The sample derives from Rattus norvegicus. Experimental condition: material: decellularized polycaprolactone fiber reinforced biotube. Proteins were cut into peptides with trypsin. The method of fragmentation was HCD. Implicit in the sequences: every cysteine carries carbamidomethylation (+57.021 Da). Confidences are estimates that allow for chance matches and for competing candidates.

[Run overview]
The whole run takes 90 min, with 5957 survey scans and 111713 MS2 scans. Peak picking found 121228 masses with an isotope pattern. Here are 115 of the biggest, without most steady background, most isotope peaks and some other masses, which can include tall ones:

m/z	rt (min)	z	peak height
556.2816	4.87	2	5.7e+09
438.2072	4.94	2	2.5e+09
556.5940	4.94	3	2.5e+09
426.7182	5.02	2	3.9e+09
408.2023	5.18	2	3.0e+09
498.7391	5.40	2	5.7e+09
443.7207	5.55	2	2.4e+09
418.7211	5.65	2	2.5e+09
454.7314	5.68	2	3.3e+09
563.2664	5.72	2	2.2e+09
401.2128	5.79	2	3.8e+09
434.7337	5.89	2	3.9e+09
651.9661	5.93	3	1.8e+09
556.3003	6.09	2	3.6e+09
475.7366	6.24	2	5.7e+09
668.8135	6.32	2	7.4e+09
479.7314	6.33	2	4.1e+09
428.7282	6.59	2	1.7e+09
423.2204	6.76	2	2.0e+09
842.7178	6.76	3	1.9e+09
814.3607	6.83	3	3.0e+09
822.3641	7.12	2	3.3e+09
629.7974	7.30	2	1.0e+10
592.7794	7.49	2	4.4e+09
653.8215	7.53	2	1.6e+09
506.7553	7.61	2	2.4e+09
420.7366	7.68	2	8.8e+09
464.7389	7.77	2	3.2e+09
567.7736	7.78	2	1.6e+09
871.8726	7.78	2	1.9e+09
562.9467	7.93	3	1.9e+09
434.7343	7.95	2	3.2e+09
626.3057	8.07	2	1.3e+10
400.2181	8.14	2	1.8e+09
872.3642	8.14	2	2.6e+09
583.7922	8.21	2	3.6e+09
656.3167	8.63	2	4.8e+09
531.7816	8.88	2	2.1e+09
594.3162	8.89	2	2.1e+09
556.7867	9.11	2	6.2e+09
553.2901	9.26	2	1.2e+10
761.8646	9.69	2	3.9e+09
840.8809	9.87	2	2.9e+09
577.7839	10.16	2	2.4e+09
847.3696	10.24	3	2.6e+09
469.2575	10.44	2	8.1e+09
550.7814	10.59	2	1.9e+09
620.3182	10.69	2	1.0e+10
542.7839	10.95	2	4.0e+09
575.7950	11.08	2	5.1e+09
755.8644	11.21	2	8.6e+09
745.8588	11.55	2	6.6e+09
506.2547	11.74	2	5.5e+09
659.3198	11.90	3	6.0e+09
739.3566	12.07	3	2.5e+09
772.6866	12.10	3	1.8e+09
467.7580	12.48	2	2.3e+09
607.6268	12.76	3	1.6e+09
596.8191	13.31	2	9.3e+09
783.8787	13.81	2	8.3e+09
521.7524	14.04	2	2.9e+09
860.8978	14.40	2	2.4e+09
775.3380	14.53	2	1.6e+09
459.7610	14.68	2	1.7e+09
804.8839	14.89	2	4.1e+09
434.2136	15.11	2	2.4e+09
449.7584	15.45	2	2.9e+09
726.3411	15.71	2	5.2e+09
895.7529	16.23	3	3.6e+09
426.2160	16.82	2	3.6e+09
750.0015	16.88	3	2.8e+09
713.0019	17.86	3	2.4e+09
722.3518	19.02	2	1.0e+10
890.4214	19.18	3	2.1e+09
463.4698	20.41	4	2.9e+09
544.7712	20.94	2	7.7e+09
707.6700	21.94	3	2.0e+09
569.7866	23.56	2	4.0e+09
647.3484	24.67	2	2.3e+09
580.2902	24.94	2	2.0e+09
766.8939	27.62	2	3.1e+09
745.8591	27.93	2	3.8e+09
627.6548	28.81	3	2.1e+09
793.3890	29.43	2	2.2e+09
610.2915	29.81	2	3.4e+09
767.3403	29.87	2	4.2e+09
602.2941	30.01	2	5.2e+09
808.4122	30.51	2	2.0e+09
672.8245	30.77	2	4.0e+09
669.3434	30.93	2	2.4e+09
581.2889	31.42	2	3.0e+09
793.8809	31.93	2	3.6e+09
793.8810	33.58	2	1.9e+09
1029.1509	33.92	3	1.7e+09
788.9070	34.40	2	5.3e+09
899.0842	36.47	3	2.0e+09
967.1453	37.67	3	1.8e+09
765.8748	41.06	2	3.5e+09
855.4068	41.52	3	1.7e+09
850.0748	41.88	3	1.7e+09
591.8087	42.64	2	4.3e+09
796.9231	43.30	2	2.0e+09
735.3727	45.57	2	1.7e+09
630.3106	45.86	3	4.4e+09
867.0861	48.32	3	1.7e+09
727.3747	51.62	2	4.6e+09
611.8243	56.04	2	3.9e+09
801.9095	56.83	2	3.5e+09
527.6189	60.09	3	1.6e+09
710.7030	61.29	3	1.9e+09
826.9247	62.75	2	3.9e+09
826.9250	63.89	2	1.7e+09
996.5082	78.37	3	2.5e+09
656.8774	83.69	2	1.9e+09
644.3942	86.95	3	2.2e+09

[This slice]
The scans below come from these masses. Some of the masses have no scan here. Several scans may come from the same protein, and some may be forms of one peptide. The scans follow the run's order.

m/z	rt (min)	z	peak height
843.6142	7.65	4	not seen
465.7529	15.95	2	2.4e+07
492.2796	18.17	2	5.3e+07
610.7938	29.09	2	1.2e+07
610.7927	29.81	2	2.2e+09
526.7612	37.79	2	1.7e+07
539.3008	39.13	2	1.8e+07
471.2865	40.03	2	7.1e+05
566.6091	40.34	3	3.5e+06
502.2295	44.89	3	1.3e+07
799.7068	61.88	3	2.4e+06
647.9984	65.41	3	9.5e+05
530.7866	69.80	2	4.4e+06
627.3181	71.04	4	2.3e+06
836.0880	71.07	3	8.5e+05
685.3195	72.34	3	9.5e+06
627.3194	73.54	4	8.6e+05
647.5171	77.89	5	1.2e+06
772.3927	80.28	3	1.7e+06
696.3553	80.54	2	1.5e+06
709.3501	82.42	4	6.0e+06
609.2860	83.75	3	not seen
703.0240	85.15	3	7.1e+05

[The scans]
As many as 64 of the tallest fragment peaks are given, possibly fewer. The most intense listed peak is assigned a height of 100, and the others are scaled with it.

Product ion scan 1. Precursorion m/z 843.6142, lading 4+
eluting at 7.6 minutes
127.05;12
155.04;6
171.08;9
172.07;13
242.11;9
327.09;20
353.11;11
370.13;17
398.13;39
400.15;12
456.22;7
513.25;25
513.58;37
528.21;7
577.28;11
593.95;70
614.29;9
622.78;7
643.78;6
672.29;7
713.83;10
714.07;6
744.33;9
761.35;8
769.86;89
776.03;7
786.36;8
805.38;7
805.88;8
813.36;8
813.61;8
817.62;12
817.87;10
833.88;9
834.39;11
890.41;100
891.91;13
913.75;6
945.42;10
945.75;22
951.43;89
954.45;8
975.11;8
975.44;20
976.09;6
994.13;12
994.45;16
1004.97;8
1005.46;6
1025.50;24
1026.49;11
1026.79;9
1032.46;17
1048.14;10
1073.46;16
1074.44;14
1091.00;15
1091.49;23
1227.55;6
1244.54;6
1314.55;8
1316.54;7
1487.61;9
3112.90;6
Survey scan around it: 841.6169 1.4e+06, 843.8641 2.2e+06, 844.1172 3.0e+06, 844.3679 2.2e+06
Rank 1: no reliable match

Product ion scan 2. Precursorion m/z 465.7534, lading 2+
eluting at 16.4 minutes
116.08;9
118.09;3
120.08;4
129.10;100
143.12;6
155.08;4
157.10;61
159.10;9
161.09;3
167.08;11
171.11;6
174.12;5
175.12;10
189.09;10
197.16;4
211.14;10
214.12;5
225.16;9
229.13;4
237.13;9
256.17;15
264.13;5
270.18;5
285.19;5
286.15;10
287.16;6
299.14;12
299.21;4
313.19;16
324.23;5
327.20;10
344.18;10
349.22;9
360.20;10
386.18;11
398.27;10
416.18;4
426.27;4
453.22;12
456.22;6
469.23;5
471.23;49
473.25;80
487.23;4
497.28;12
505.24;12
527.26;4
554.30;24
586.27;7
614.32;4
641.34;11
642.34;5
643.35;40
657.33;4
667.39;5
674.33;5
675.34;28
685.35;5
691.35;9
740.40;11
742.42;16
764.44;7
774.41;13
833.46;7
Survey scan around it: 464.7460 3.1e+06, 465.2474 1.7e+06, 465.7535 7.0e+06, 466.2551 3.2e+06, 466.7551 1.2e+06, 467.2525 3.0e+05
Rank 1: unknown

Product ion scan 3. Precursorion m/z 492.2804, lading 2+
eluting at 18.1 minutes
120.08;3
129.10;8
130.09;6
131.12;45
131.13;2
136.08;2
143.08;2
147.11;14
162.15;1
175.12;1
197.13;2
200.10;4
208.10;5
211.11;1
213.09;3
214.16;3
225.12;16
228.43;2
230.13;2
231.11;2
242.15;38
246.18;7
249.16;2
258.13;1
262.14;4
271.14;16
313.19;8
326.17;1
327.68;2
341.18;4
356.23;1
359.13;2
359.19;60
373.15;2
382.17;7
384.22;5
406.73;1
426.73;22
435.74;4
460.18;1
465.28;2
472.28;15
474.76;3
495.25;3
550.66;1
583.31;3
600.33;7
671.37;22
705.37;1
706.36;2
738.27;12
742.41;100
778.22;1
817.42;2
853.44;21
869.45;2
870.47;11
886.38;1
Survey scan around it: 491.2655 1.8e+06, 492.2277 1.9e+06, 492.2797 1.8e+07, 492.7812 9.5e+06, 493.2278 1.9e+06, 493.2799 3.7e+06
Rank 1: LQAAQLPDK
ID confidence: high, 99%
Source protein: Macrosialin (Cd68, A0A8I5ZPU9)
Peak assignments: 129.10 (y1-H2O); 130.09 (y1-NH3); 143.08 (int(AA)); 147.11 (y1); 200.10 (int(QA)); 213.09 (int(PD)); 214.16 (a2); 225.12 (b2-NH3); 242.15 (b2); 262.14 (y2); 271.14 (int(QAA)); 313.19 (b3); 326.17 (int(LPD)); 327.68 (y6-NH3^2); 341.18 (y3-H2O); 356.23 (a4); 359.19 (y3); 384.22 (b4); 426.73 (y8-H2O^2); 435.74 (y8^2); 472.28 (y4); 495.25 (b5-NH3); 583.31 (y5-NH3); 600.33 (y5); 671.37 (y6); 742.41 (y7); 853.44 (y8-NH3); 870.47 (y8)

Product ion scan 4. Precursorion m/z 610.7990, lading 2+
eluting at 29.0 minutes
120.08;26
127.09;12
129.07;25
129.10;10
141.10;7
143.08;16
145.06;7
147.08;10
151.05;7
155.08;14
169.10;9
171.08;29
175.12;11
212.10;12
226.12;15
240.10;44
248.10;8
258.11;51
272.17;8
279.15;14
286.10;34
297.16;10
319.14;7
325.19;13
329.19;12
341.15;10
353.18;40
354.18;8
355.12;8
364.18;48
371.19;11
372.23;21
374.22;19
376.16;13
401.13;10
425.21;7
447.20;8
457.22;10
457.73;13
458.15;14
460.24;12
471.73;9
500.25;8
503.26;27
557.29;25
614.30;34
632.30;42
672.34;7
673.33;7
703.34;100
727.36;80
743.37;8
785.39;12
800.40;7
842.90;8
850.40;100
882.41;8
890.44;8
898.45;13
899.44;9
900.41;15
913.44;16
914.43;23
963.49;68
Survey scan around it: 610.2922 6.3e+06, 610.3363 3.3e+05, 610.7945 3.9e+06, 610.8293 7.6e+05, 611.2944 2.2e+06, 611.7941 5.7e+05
Rank 1: EQLFAEEAGAR
ID confidence: high, 99%
Source protein: von Willebrand factor A domain-containing protein 1 (Vwa1, Q642A6)
Peak assignments: 120.08 (imm(F)); 129.07 (int(AG)); 175.12 (y1); 240.10 (b2-H2O); 258.11 (b2); 353.18 (b3-H2O); 371.19 (b3); 374.22 (y4); 500.25 (b4-H2O); 503.26 (y5); 632.30 (y6); 703.34 (y7); 850.40 (y8); 900.41 (b8-H2O); 963.49 (y9)

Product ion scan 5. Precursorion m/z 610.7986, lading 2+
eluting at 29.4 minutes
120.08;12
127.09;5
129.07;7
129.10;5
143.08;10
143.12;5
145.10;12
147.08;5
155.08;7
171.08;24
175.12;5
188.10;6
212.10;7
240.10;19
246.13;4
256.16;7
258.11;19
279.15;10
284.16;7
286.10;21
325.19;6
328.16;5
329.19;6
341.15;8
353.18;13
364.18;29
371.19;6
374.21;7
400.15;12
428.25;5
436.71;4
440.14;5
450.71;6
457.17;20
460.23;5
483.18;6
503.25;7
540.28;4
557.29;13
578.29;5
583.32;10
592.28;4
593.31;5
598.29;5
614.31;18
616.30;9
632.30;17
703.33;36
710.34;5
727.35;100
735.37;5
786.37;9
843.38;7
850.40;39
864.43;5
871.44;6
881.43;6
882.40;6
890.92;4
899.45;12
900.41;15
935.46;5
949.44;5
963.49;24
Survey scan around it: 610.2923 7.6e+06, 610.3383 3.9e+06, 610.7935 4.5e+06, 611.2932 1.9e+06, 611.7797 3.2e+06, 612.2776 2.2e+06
Same precursor as scan 4 and at about the same time. Recurring here: scan 4's b3, y1, y4, y5, y6, y7, y8 and y9.
Rank 1: EQLFAEEAGAR
ID confidence: high, 99%
Source protein: von Willebrand factor A domain-containing protein 1 (Vwa1, Q642A6)
Peak assignments: 120.08 (imm(F)); 175.12 (y1); 240.10 (b2-H2O); 258.11 (b2); 353.18 (b3-H2O); 371.19 (b3); 374.21 (y4); 503.25 (y5); 632.30 (y6); 703.33 (y7); 850.40 (y8); 900.41 (b8-H2O); 963.49 (y9)

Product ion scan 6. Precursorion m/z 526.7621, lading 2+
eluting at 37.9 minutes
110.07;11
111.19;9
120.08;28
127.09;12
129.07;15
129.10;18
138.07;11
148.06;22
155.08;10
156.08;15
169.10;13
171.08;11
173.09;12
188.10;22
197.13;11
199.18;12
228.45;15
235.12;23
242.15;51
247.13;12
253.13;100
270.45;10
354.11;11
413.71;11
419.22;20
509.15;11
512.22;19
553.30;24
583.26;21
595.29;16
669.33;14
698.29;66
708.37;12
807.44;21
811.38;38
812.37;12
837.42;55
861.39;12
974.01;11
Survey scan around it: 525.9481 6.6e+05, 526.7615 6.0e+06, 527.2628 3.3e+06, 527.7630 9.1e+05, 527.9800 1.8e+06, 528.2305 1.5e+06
Rank 1: GAIIDAMQPH
ID confidence: high, 99%
Source protein: von Willebrand factor A domain-containing protein 1 (Vwa1, Q642A6)
Peak assignments: 110.07 (imm(H)); 129.07 (b2); 156.08 (y1); 235.12 (y2-H2O); 242.15 (b3); 253.13 (y2); 583.26 (y5); 698.29 (y6); 811.38 (y7)

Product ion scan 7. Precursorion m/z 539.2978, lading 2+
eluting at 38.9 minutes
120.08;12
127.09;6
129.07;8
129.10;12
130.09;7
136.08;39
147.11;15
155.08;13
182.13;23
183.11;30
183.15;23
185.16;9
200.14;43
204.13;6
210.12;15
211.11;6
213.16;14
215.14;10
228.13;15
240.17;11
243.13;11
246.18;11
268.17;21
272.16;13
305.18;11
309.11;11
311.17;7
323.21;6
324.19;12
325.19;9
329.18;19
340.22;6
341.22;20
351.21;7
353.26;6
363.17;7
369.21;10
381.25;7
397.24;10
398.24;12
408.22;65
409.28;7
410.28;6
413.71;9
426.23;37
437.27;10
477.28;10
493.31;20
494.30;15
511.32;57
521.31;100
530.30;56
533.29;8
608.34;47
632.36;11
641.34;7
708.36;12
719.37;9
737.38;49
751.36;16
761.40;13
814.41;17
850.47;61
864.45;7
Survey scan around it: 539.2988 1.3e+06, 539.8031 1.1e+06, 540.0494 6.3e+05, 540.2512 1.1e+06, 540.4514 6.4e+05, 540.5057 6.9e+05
Rank 1: QVLESFQVK
ID confidence: high, 99%
Source protein: CD9 antigen (Cd9, P40241)
Peak assignments: 120.08 (imm(F)); 129.10 (y1-H2O); 130.09 (y1-NH3); 147.11 (y1); 185.16 (int(VL-CO)); 200.14 (a2); 210.12 (b2-H2O); 211.11 (b2-NH3); 213.16 (int(VL)); 215.14 (int(LE-CO)); 228.13 (b2); 243.13 (int(LE)); 246.18 (y2); 323.21 (b3-H2O); 324.19 (b3-NH3); 341.22 (b3); 363.17 (int(SFQ)); 521.31 (y4); 530.30 (precursor-H2O^2); 608.34 (y5); 719.37 (y6-H2O); 737.38 (y6); 814.41 (b7-H2O); 850.47 (y7)

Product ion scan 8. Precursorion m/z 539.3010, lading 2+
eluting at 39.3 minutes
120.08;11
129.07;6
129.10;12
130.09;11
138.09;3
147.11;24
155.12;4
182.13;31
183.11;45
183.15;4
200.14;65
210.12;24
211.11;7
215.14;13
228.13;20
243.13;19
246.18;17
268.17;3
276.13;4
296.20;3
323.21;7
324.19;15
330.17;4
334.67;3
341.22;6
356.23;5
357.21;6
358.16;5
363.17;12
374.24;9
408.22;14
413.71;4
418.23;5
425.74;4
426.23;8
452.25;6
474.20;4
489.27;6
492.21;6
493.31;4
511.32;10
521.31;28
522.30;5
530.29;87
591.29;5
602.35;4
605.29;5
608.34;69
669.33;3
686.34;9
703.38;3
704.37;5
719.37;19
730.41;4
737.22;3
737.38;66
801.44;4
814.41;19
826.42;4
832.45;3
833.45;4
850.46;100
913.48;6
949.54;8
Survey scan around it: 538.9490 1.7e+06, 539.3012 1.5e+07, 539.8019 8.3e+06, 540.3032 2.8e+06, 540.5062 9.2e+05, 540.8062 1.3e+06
Same precursor as scan 7 and at about the same time. Recurring here: that scan's b2, b3, y1, y2, y4, y5, y6 and y7.
Rank 1: QVLESFQVK
ID confidence: high, 99%
Source protein: CD9 antigen (Cd9, P40241)
Peak assignments: 120.08 (imm(F)); 129.10 (y1-H2O); 130.09 (y1-NH3); 147.11 (y1); 200.14 (a2); 210.12 (b2-H2O); 211.11 (b2-NH3); 215.14 (int(LE-CO)); 228.13 (b2); 243.13 (int(LE)); 246.18 (y2); 276.13 (int(FQ)); 323.21 (b3-H2O); 324.19 (b3-NH3); 330.17 (int(LES)); 341.22 (b3); 356.23 (y3-H2O); 357.21 (y3-NH3); 363.17 (int(SFQ)); 374.24 (y3); 425.74 (y7^2); 452.25 (b4-H2O); 492.21 (int(ESFQ)); 521.31 (y4); 530.29 (precursor-H2O^2); 608.34 (y5); 686.34 (b6-H2O); 704.37 (b6); 719.37 (y6-H2O); 737.38 (y6); 814.41 (b7-H2O); 832.45 (y7-H2O); 833.45 (y7-NH3); 850.46 (y7); 913.48 (b8-H2O); 949.54 (y8)

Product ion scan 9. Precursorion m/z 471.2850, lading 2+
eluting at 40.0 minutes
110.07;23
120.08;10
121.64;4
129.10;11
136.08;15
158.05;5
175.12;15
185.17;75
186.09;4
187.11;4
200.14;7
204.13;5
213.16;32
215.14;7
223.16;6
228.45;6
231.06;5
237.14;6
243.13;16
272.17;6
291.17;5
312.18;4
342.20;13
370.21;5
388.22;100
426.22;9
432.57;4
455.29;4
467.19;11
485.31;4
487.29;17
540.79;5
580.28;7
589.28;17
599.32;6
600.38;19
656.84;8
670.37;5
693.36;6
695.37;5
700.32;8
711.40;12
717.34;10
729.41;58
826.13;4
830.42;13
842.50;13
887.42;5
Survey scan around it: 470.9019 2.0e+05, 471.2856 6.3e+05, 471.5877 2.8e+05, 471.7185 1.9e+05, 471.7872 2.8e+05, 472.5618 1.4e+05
Rank 1: VLELVPSGK
ID confidence: high, 99%
Source protein: von Willebrand factor A domain-containing protein 1 (Vwa1, Q642A6)
Peak assignments: 129.10 (y1-H2O); 185.17 (a2); 187.11 (y2-NH3); 204.13 (y2); 213.16 (b2); 215.14 (int(LE-CO)); 243.13 (int(LE)); 291.17 (y3); 342.20 (b3); 370.21 (y4-H2O); 388.22 (y4); 455.29 (b4); 487.29 (y5); 600.38 (y6); 711.40 (y7-H2O); 729.41 (y7); 842.50 (y8)

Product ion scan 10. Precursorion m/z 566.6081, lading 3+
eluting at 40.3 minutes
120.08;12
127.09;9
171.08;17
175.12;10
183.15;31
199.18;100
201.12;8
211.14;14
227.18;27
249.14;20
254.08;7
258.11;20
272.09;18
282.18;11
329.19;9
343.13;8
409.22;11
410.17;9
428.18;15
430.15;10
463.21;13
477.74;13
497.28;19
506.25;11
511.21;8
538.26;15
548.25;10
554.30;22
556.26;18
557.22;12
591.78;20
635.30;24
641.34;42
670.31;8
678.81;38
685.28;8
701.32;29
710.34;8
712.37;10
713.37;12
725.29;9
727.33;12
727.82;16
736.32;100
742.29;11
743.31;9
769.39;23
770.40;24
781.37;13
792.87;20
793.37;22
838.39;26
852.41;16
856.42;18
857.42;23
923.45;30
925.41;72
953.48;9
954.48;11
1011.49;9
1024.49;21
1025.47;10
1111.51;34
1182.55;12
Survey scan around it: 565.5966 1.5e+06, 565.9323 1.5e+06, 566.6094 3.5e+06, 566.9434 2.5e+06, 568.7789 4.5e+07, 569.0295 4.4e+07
Rank 1: LLDSSASVSHYEFSR
ID confidence: high, 99%
Source protein: von Willebrand factor A domain-containing protein 1 (Vwa1, Q642A6)
Peak assignments: 120.08 (imm(F)); 175.12 (y1); 199.18 (a2); 227.18 (b2); 409.22 (y3); 463.21 (y7^2); 538.26 (y4); 556.26 (y9^2); 591.78 (y10^2); 635.30 (y11^2); 678.81 (y12^2); 701.32 (y5); 736.32 (y13^2); 792.87 (y14^2); 793.37 (y14^2+i); 838.39 (y6); 925.41 (y7); 1024.49 (y8); 1111.51 (y9); 1182.55 (y10)

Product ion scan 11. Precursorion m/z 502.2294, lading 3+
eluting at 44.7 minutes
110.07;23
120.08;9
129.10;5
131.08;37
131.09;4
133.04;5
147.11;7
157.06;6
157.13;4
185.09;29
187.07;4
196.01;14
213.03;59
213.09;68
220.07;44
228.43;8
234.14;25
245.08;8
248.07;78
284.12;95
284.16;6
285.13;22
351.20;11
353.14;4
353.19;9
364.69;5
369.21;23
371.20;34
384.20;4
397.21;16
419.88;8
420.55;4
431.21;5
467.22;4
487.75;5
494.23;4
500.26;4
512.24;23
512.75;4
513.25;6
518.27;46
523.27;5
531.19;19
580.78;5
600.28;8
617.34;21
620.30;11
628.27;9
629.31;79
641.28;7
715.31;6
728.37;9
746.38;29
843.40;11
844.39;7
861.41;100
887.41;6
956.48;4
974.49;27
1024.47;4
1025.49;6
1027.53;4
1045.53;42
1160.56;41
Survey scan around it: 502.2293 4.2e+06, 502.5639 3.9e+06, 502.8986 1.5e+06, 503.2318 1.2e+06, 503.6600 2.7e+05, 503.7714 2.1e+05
Rank 1: SCPDAIDEVFHSK
ID confidence: high, 99%
Source protein: CD9 antigen (Cd9, P40241)
Peak assignments: 110.07 (imm(H)); 120.08 (imm(F)); 129.10 (y1-H2O); 133.04 (imm(C(cam))); 147.11 (y1); 185.09 (int(PD-CO)); 187.07 (int(DA)); 213.09 (int(PD)); 220.07 (a2); 234.14 (y2); 245.08 (int(DE)); 248.07 (b2); 284.12 (int(PDA)); 353.19 (y3-H2O); 364.69 (y6-H2O^2); 371.20 (y3); 384.20 (int(VFH)); 397.21 (int(PDAI)); 419.88 (y11^3); 431.21 (y7^2); 487.75 (y8^2); 500.26 (y4-H2O); 512.24 (int(PDAID)); 513.25 (int(EVFH)); 518.27 (y4); 523.27 (y9^2); 531.19 (b5); 580.78 (y10^2); 617.34 (y5); 620.30 (y11-H2O^2); 629.31 (y11^2); 641.28 (int(PDAIDE)); 728.37 (y6-H2O); 746.38 (y6); 843.40 (y7-H2O); 844.39 (y7-NH3); 861.41 (y7); 956.48 (y8-H2O); 974.49 (y8); 1045.53 (y9); 1160.56 (y10)

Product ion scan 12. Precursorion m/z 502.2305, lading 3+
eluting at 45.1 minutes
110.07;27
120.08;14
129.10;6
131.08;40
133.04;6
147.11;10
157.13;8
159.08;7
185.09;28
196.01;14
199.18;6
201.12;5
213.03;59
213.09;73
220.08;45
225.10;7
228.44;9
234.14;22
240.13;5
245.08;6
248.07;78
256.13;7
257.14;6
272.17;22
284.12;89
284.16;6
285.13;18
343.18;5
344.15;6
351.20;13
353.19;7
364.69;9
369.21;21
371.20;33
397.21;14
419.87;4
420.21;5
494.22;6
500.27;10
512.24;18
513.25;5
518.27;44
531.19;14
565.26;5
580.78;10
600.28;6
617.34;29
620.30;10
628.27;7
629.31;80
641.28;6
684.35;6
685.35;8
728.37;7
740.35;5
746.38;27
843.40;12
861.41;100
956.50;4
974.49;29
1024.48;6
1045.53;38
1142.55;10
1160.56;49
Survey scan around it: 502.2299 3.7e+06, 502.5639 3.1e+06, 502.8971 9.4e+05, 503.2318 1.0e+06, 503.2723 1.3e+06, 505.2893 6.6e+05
Same precursor as scan 11 and at about the same time. Recurring here: that scan's y5, y6, y7, y8, y9, y10, y10^2 and y11^2.
Rank 1: SCPDAIDEVFHSK
ID confidence: high, 99%
Source protein: CD9 antigen (Cd9, P40241)
Peak assignments: 110.07 (imm(H)); 120.08 (imm(F)); 129.10 (y1-H2O); 133.04 (imm(C(cam))); 147.11 (y1); 185.09 (int(PD-CO)); 213.09 (int(PD)); 220.08 (a2); 225.10 (int(HS)); 234.14 (y2); 245.08 (int(DE)); 248.07 (b2); 284.12 (int(PDA)); 353.19 (y3-H2O); 364.69 (y6-H2O^2); 371.20 (y3); 397.21 (int(PDAI)); 500.27 (y4-H2O); 512.24 (int(PDAID)); 518.27 (y4); 531.19 (b5); 580.78 (y10^2); 617.34 (y5); 620.30 (y11-H2O^2); 629.31 (y11^2); 641.28 (int(PDAIDE)); 728.37 (y6-H2O); 746.38 (y6); 843.40 (y7-H2O); 861.41 (y7); 974.49 (y8); 1045.53 (y9); 1142.55 (y10-H2O); 1160.56 (y10)

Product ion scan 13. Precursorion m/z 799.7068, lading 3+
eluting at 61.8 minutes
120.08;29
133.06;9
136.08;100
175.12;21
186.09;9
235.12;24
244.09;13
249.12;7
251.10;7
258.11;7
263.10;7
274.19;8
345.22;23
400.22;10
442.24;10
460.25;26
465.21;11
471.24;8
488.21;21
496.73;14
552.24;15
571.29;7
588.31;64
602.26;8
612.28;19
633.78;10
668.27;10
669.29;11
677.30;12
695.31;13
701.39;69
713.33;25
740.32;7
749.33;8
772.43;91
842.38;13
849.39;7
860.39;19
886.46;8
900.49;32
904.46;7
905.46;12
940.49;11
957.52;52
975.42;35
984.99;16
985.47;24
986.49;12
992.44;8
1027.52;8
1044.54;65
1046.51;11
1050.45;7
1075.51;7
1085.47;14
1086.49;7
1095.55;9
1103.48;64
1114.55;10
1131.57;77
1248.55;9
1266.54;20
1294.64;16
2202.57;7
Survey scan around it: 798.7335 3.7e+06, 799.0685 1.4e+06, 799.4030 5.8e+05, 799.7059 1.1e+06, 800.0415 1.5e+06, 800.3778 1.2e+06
Rank 1: PHTEFTFDQYSSGQAIQDAVR
ID confidence: fairly high, 95%
Source protein: von Willebrand factor A domain-containing protein 1 (Vwa1, Q642A6)
Peak assignments: 120.08 (imm(F)); 136.08 (imm(Y)); 175.12 (y1); 186.09 (int(GQ)); 235.12 (b2); 244.09 (int(DQ)); 249.12 (int(FT)); 251.10 (int(YS)); 263.10 (int(FD)); 274.19 (y2); 345.22 (y3); 442.24 (y4-H2O); 460.25 (y4); 465.21 (b4); 488.21 (b8^2); 552.24 (b9^2); 571.29 (y5-NH3); 588.31 (y5); 612.28 (b5); 633.78 (b10^2); 668.27 (b11-H2O^2); 677.30 (b11^2); 695.31 (b6-H2O); 701.39 (y6); 713.33 (b6); 740.32 (b13-H2O^2); 749.33 (b13^2); 772.43 (y7); 842.38 (b7-H2O); 860.39 (b7); 900.49 (y8); 940.49 (y9-NH3); 957.52 (y9); 975.42 (b8); 1027.52 (y10-NH3); 1044.54 (y10); 1085.47 (b9-H2O); 1103.48 (b9); 1114.55 (y11-NH3); 1131.57 (y11); 1248.55 (b10-H2O); 1266.54 (b10); 1294.64 (y12)

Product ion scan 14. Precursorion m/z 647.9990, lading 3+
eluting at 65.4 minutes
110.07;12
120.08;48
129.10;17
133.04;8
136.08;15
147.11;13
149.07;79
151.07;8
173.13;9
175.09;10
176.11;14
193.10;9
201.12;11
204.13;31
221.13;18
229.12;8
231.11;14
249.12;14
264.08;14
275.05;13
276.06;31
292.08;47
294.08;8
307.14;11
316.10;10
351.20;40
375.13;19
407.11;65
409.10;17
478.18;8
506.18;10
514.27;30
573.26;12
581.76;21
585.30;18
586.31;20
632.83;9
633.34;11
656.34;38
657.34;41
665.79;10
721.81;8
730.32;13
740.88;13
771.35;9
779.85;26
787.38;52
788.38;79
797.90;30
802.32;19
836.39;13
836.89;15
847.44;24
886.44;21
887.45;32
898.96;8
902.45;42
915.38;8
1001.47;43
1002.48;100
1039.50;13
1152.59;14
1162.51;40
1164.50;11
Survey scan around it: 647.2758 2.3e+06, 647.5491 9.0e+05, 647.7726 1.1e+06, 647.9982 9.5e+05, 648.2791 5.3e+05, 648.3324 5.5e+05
Rank 1: FTVNNTILHPEIVECR
ID confidence: fairly high, 90%
Source protein: Xaa-Pro dipeptidase (Pepd, Q5I0D7)
Peak assignments: 110.07 (imm(H)); 120.08 (imm(F)); 133.04 (imm(C(cam))); 221.13 (a2); 231.11 (b2-H2O); 249.12 (b2); 633.34 (y10^2); 740.88 (y12^2); 787.38 (y6-H2O); 797.90 (y13^2); 847.44 (y14^2); 902.45 (y7); 1039.50 (y8); 1152.59 (y9)

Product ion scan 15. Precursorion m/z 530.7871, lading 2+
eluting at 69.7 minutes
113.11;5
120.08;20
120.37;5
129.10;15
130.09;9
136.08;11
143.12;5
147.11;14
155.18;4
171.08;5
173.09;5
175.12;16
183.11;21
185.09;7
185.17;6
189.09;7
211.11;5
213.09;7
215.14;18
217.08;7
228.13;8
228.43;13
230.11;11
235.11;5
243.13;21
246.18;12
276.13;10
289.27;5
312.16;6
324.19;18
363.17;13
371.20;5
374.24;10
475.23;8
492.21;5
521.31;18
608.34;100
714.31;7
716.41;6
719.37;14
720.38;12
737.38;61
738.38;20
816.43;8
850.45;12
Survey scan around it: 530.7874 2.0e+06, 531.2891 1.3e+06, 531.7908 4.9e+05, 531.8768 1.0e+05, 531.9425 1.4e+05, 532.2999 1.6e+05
Relative to scan 7, this peptide measures about 17.02 Da lighter. The peaks in common include that scan's y1, y2, y4, y5 and y6. Moved by the same mass: scan 7's b2 to 211.11, b3 to 324.19.
Rank 1: [-17.0265]-QVLESFQVK
ID confidence: high, 99%
Source protein: CD9 antigen (Cd9, P40241)
Peak assignments: 120.08 (imm(F)); 129.10 (y1-H2O); 130.09 (y1-NH3); 147.11 (y1); 183.11 (a2); 189.09 (int(ES-CO)); 211.11 (b2); 215.14 (int(LE-CO)); 217.08 (int(ES)); 228.13 (int(QV)); 235.11 (int(SF)); 243.13 (int(LE)); 246.18 (y2); 276.13 (int(FQ)); 324.19 (b3); 363.17 (int(SFQ)); 374.24 (y3); 492.21 (int(ESFQ)); 521.31 (y4); 608.34 (y5); 719.37 (y6-H2O); 737.38 (y6)

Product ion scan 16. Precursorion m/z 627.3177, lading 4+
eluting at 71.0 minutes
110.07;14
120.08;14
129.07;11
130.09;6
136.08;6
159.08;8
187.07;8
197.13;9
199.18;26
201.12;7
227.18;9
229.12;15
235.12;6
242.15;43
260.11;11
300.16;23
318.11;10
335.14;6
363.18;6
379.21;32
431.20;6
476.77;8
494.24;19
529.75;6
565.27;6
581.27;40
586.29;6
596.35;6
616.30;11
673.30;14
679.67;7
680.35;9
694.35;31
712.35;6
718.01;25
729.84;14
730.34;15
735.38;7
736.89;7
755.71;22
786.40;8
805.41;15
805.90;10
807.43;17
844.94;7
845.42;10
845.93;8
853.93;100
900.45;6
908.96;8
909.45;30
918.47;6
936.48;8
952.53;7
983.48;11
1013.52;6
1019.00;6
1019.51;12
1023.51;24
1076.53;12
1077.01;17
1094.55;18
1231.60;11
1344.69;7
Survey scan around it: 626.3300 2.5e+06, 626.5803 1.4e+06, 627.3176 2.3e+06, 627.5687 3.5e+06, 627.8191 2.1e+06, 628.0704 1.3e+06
Rank 1: GAIIDAMQPHQLHASEILSN[+0.9840]GFR
ID confidence: high, 99%
Source protein: von Willebrand factor A domain-containing protein 1 (Vwa1, Q642A6)
Peak assignments: 110.07 (imm(H)); 120.08 (imm(F)); 129.07 (b2); 159.08 (int(AS)); 187.07 (int(DA)); 199.18 (int(II-CO)); 201.12 (int(LS)); 227.18 (int(II)); 229.12 (int(ID)); 235.12 (int(PH)); 242.15 (b3); 260.11 (int(MQ)); 300.16 (int(IDA)); 318.11 (int(DAM)); 363.18 (int(QPH)); 379.21 (y3); 431.20 (int(IDAM)); 494.24 (y4); 581.27 (y5); 616.30 (y11^2); 679.67 (y18^3); 694.35 (y6); 718.01 (y19^3); 736.89 (y13^2); 755.71 (y20^3); 805.41 (y14^2); 807.43 (y7); 844.94 (y15-H2O^2); 845.42 (y15-NH3^2); 853.93 (y15^2); 908.96 (y16-H2O^2); 909.45 (y16-NH3^2); 918.47 (y8-H2O); 936.48 (y8); 983.48 (y17^2); 1019.00 (y18^2); 1019.51 (y18^2+i); 1023.51 (y9); 1076.53 (y19^2); 1094.55 (y10); 1231.60 (y11); 1344.69 (y12)

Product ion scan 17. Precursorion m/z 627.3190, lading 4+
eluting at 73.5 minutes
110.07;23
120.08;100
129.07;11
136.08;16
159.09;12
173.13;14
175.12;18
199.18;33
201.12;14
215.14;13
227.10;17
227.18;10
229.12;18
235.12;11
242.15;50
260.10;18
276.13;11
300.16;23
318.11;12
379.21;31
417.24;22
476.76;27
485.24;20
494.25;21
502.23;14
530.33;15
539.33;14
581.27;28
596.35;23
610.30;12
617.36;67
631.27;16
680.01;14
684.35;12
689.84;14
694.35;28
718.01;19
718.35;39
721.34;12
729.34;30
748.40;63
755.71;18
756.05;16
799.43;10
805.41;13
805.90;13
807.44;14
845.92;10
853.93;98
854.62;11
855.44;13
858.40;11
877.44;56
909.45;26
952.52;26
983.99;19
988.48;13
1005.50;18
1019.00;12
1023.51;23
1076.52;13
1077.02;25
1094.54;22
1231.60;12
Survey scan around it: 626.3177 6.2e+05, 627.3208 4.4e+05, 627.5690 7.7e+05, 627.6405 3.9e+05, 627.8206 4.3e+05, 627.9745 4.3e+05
The same precursor as scan 16, but 2 min later. The peaks in common include that scan's y10, y11, y14^2, y15^2, y18^2, y19^2, y19^3 and y20^3.
Rank 1: GAIIDAMQPHQLHASEILSN[+0.9840]GFR
ID confidence: high, 98%
Source protein: von Willebrand factor A domain-containing protein 1 (Vwa1, Q642A6)
Peak assignments: 110.07 (imm(H)); 120.08 (imm(F)); 129.07 (b2); 175.12 (y1); 242.15 (b3); 300.16 (int(IDA)); 318.11 (int(DAM)); 379.21 (y3); 581.27 (y5); 694.35 (y6); 718.01 (y19^3); 718.35 (y19^3+i); 755.71 (y20^3); 805.41 (y14^2); 807.44 (y7); 853.93 (y15^2); 909.45 (y16-NH3^2); 1005.50 (y9-H2O); 1019.00 (y18^2); 1023.51 (y9); 1076.52 (y19^2); 1077.02 (y19^2+i); 1094.54 (y10); 1231.60 (y11)

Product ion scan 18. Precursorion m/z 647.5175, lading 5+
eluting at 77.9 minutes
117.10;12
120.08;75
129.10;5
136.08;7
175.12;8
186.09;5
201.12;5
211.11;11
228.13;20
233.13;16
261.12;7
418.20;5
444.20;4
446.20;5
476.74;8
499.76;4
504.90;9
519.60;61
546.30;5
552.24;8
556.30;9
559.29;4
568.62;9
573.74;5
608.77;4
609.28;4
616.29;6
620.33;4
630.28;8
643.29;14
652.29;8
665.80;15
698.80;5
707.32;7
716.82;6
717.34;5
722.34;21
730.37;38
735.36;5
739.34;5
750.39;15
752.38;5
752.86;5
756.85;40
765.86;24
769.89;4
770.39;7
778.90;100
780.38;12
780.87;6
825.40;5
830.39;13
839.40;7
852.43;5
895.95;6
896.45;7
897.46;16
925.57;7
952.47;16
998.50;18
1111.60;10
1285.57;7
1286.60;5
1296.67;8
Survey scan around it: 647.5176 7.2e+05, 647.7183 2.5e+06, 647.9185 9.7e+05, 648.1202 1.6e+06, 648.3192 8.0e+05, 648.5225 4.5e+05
Rank 1: VQGGCDSAHPHLALSFPYGQLTFGFKQDR
ID confidence: high, 99%
Source protein: Macrosialin (Cd68, A0A8I5ZPU9)
Peak assignments: 120.08 (imm(F)); 136.08 (imm(Y)); 175.12 (y1); 186.09 (int(QG)); 201.12 (int(LS)); 211.11 (b2-NH3); 228.13 (b2); 233.13 (int(PY-CO)); 261.12 (int(PY)); 418.20 (y3); 444.20 (b13^3); 446.20 (int(PYGQ)); 499.76 (y8^2); 519.60 (y13^3); 546.30 (y4); 556.30 (y9^2); 559.29 (int(PYGQL)); 568.62 (y14^3); 573.74 (b11^2); 620.33 (y10^2); 630.28 (b12^2); 665.80 (b13^2); 722.34 (b14^2); 730.37 (y12^2); 750.39 (y6); 756.85 (b15-H2O^2); 765.86 (b15^2); 769.89 (y13-H2O^2); 770.39 (y13-NH3^2); 778.90 (y13^2); 830.39 (b16-H2O^2); 839.40 (b16^2); 852.43 (y14^2); 895.95 (y15^2); 897.46 (y7); 998.50 (y8); 1111.60 (y9); 1296.67 (y11)

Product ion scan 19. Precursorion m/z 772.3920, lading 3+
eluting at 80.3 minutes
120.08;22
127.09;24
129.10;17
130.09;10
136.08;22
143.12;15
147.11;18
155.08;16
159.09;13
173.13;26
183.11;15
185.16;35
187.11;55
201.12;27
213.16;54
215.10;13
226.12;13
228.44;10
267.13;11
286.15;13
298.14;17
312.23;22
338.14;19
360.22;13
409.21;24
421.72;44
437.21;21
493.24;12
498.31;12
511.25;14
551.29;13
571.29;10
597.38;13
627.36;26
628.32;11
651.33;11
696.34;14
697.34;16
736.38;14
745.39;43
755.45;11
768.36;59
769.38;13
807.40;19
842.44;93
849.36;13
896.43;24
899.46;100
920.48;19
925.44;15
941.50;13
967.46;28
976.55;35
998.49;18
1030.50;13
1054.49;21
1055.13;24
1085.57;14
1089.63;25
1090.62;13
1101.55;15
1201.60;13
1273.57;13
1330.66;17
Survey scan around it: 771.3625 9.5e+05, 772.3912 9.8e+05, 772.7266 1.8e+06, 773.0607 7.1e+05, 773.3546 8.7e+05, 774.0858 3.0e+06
Rank 1: VLVWVTDGASSDSVGPPMQELK
ID confidence: fairly high, 90%
Source protein: von Willebrand factor A domain-containing protein 1 (Vwa1, Q642A6)
Peak assignments: 129.10 (y1-H2O); 130.09 (y1-NH3); 147.11 (y1); 159.09 (imm(W)); 185.16 (a2); 213.16 (b2); 312.23 (b3); 421.72 (y7^2); 498.31 (b4); 597.38 (b5); 696.34 (int(PPMQEL)); 745.39 (y6); 842.44 (y7); 899.46 (y8); 1085.57 (y10)

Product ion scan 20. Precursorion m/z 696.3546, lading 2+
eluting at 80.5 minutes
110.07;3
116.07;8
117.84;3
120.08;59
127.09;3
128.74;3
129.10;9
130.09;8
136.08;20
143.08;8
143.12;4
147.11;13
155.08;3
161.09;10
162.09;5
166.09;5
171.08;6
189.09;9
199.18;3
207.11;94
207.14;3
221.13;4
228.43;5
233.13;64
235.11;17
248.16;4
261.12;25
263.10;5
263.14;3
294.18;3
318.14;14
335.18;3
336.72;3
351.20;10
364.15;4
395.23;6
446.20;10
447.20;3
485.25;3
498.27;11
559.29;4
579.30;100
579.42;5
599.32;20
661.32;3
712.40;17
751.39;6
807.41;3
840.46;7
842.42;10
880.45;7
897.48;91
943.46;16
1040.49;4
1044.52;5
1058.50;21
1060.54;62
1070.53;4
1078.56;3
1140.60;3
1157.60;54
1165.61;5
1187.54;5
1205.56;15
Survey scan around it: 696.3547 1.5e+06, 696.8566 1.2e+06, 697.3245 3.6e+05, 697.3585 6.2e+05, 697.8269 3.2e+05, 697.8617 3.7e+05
Rank 1: SFPYGQLTFGFK
ID confidence: high, 99%
Source protein: Macrosialin (Cd68, A0A8I5ZPU9)
Peak assignments: 120.08 (imm(F)); 129.10 (y1-H2O); 130.09 (y1-NH3); 136.08 (imm(Y)); 147.11 (y1); 207.11 (a2); 233.13 (int(PY-CO)); 235.11 (b2); 261.12 (int(PY)); 294.18 (y2); 318.14 (int(PYG)); 351.20 (y3); 446.20 (int(PYGQ)); 498.27 (y4); 559.29 (int(PYGQL)); 579.30 (y10^2); 599.32 (y5); 712.40 (y6); 840.46 (y7); 880.45 (y8-NH3); 897.48 (y8); 1060.54 (y9); 1157.60 (y10)

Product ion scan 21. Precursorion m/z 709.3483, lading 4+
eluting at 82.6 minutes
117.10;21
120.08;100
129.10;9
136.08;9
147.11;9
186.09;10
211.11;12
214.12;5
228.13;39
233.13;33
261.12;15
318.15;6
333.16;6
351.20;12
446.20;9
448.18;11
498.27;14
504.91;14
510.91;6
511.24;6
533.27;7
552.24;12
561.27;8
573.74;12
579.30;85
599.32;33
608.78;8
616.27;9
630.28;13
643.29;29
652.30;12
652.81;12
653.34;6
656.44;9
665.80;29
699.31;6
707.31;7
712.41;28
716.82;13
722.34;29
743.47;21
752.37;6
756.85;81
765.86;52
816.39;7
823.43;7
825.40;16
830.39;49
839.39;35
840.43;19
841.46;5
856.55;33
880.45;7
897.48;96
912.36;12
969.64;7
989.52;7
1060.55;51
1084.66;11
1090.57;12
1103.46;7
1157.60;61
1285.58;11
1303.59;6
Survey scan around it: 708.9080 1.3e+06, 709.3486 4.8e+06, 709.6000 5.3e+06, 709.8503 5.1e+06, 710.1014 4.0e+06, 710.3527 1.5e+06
Against scan 18, this peptide measures about 399.19 Da lighter. Shared peaks include scan 18's b2, b11^2, b12^2, b13^2, b14^2, b15^2 and b16^2. Shifted by that mass: scan 18's y4 to 147.11 (y1 here), y6 to 351.20 (y3 here), y7 to 498.27 (y4 here), y8 to 599.32 (y5 here), y9 to 712.41 (y6 here).
Rank 1: VQGGCDSAHPHLALSFPYGQLTFGFK
ID confidence: high, 99%
Source protein: Macrosialin (Cd68, A0A8I5ZPU9)
Peak assignments: 120.08 (imm(F)); 129.10 (y1-H2O); 136.08 (imm(Y)); 147.11 (y1); 186.09 (int(QG)); 211.11 (b2-NH3); 228.13 (b2); 233.13 (int(PY-CO)); 261.12 (int(PY)); 318.15 (int(PYG)); 351.20 (y3); 446.20 (int(PYGQ)); 498.27 (y4); 510.91 (b15^3); 511.24 (b15^3+i); 573.74 (b11^2); 579.30 (y10^2); 599.32 (y5); 630.28 (b12^2); 665.80 (b13^2); 712.41 (y6); 722.34 (b14^2); 756.85 (b15-H2O^2); 765.86 (b15^2); 823.43 (y7-NH3); 830.39 (b16-H2O^2); 839.39 (b16^2); 880.45 (y8-NH3); 897.48 (y8); 912.36 (b9); 1060.55 (y9); 1157.60 (y10)

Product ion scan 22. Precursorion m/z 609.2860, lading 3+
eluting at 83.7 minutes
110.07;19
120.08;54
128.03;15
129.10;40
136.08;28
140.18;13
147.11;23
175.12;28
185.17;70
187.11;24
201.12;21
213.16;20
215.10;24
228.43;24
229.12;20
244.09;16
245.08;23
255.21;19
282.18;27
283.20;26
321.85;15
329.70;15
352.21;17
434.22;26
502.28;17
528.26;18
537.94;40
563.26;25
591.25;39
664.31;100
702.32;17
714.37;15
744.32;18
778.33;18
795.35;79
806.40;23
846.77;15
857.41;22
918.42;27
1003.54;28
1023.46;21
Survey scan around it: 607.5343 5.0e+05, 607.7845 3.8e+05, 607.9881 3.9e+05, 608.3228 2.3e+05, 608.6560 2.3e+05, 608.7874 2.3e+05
Rank 1: LVDEAFQDLMTEVCR
ID confidence: high, 99%
Source protein: Myomesin 1 (Myom1, A0ABK0L9T6)
Peak assignments: 120.08 (imm(F)); 175.12 (y1); 185.17 (a2); 187.11 (int(VD-CO)); 201.12 (int(DL-CO)); 213.16 (b2); 215.10 (int(VD)); 229.12 (int(DL)); 244.09 (int(QD)); 245.08 (int(DE)); 434.22 (y3); 528.26 (b5); 563.26 (y4); 664.31 (y5); 795.35 (y6); 918.42 (b8); 1023.46 (y8)

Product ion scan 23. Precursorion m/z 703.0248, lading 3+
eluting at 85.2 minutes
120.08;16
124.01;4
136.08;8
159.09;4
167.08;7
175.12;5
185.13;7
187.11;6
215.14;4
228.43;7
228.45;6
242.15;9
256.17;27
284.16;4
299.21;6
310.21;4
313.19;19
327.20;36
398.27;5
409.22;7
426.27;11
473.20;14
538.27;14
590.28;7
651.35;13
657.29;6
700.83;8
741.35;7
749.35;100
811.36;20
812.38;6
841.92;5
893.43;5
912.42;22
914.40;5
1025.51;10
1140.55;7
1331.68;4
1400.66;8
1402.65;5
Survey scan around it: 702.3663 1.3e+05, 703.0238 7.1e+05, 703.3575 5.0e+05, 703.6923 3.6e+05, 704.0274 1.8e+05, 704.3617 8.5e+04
Rank 1: AAIAVPSPPYDITCLESFR
ID confidence: high, 99%
Source protein: Myomesin 1 (Myom1, A0ABK0L9T6)
Peak assignments: 120.08 (imm(F)); 136.08 (imm(Y)); 175.12 (y1); 185.13 (int(AI)); 215.14 (int(IT)); 256.17 (b3); 284.16 (int(VPS)); 299.21 (a4); 327.20 (b4); 398.27 (a5); 409.22 (y3); 426.27 (b5); 473.20 (int(PPYD)); 538.27 (y4); 651.35 (y5); 657.29 (int(PSPPYD)); 700.83 (y11^2); 749.35 (y12^2); 912.42 (y7); 1025.51 (y8); 1400.66 (y11)

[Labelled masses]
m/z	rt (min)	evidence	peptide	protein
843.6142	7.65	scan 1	unknown	-
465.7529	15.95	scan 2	unknown	-
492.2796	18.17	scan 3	LQAAQLPDK	Cd68
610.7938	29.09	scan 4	EQLFAEEAGAR	Vwa1
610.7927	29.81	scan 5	EQLFAEEAGAR	Vwa1
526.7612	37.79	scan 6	GAIIDAMQPH	Vwa1
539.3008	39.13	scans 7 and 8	QVLESFQVK	Cd9
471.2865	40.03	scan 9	VLELVPSGK	Vwa1
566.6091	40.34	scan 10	LLDSSASVSHYEFSR	Vwa1
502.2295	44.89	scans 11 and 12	SCPDAIDEVFHSK	Cd9
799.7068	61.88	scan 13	PHTEFTFDQYSSGQAIQDAVR	Vwa1
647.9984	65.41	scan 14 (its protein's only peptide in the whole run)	FTVNNTILHPEIVECR	Pepd (rests on one peptide)
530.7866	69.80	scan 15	[-17.0265]-QVLESFQVK	Cd9
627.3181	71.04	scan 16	GAIIDAMQPHQLHASEILSN[+0.9840]GFR	Vwa1
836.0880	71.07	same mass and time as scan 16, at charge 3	GAIIDAMQPHQLHASEILSN[+0.9840]GFR	Vwa1
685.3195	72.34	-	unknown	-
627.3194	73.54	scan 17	GAIIDAMQPHQLHASEILSN[+0.9840]GFR	Vwa1
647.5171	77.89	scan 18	VQGGCDSAHPHLALSFPYGQLTFGFKQDR	Cd68
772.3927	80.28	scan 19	VLVWVTDGASSDSVGPPMQELK	Vwa1
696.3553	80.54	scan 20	SFPYGQLTFGFK	Cd68
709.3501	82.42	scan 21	VQGGCDSAHPHLALSFPYGQLTFGFK	Cd68
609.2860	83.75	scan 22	LVDEAFQDLMTEVCR	Myom1
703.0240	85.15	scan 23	AAIAVPSPPYDITCLESFR	Myom1

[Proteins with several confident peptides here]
- Scans 3, 18, 20 and 21: 4 peptides of Macrosialin (Cd68, A0A8I5ZPU9). These scans cover residues 187-215 and 283-291 of its 340 residues.
- Scans 4, 5, 6, 9, 10, 13, 16, 17 and 19: 7 peptides of von Willebrand factor A domain-containing protein 1 (Vwa1, Q642A6). These scans cover residues 38-52, 82-102, 122-132, 138-159, 207-229 and 244-252 of its 415 residues.
- Scans 7, 8, 11, 12 and 15: 2 peptides of CD9 antigen (Cd9, P40241). These scans cover residues 169-190 of its 226 residues.
- Scans 22 and 23: 2 peptides of Myomesin 1 (Myom1, A0ABK0L9T6). These scans cover residues 836-854 and 1350-1364 of its 1592 residues.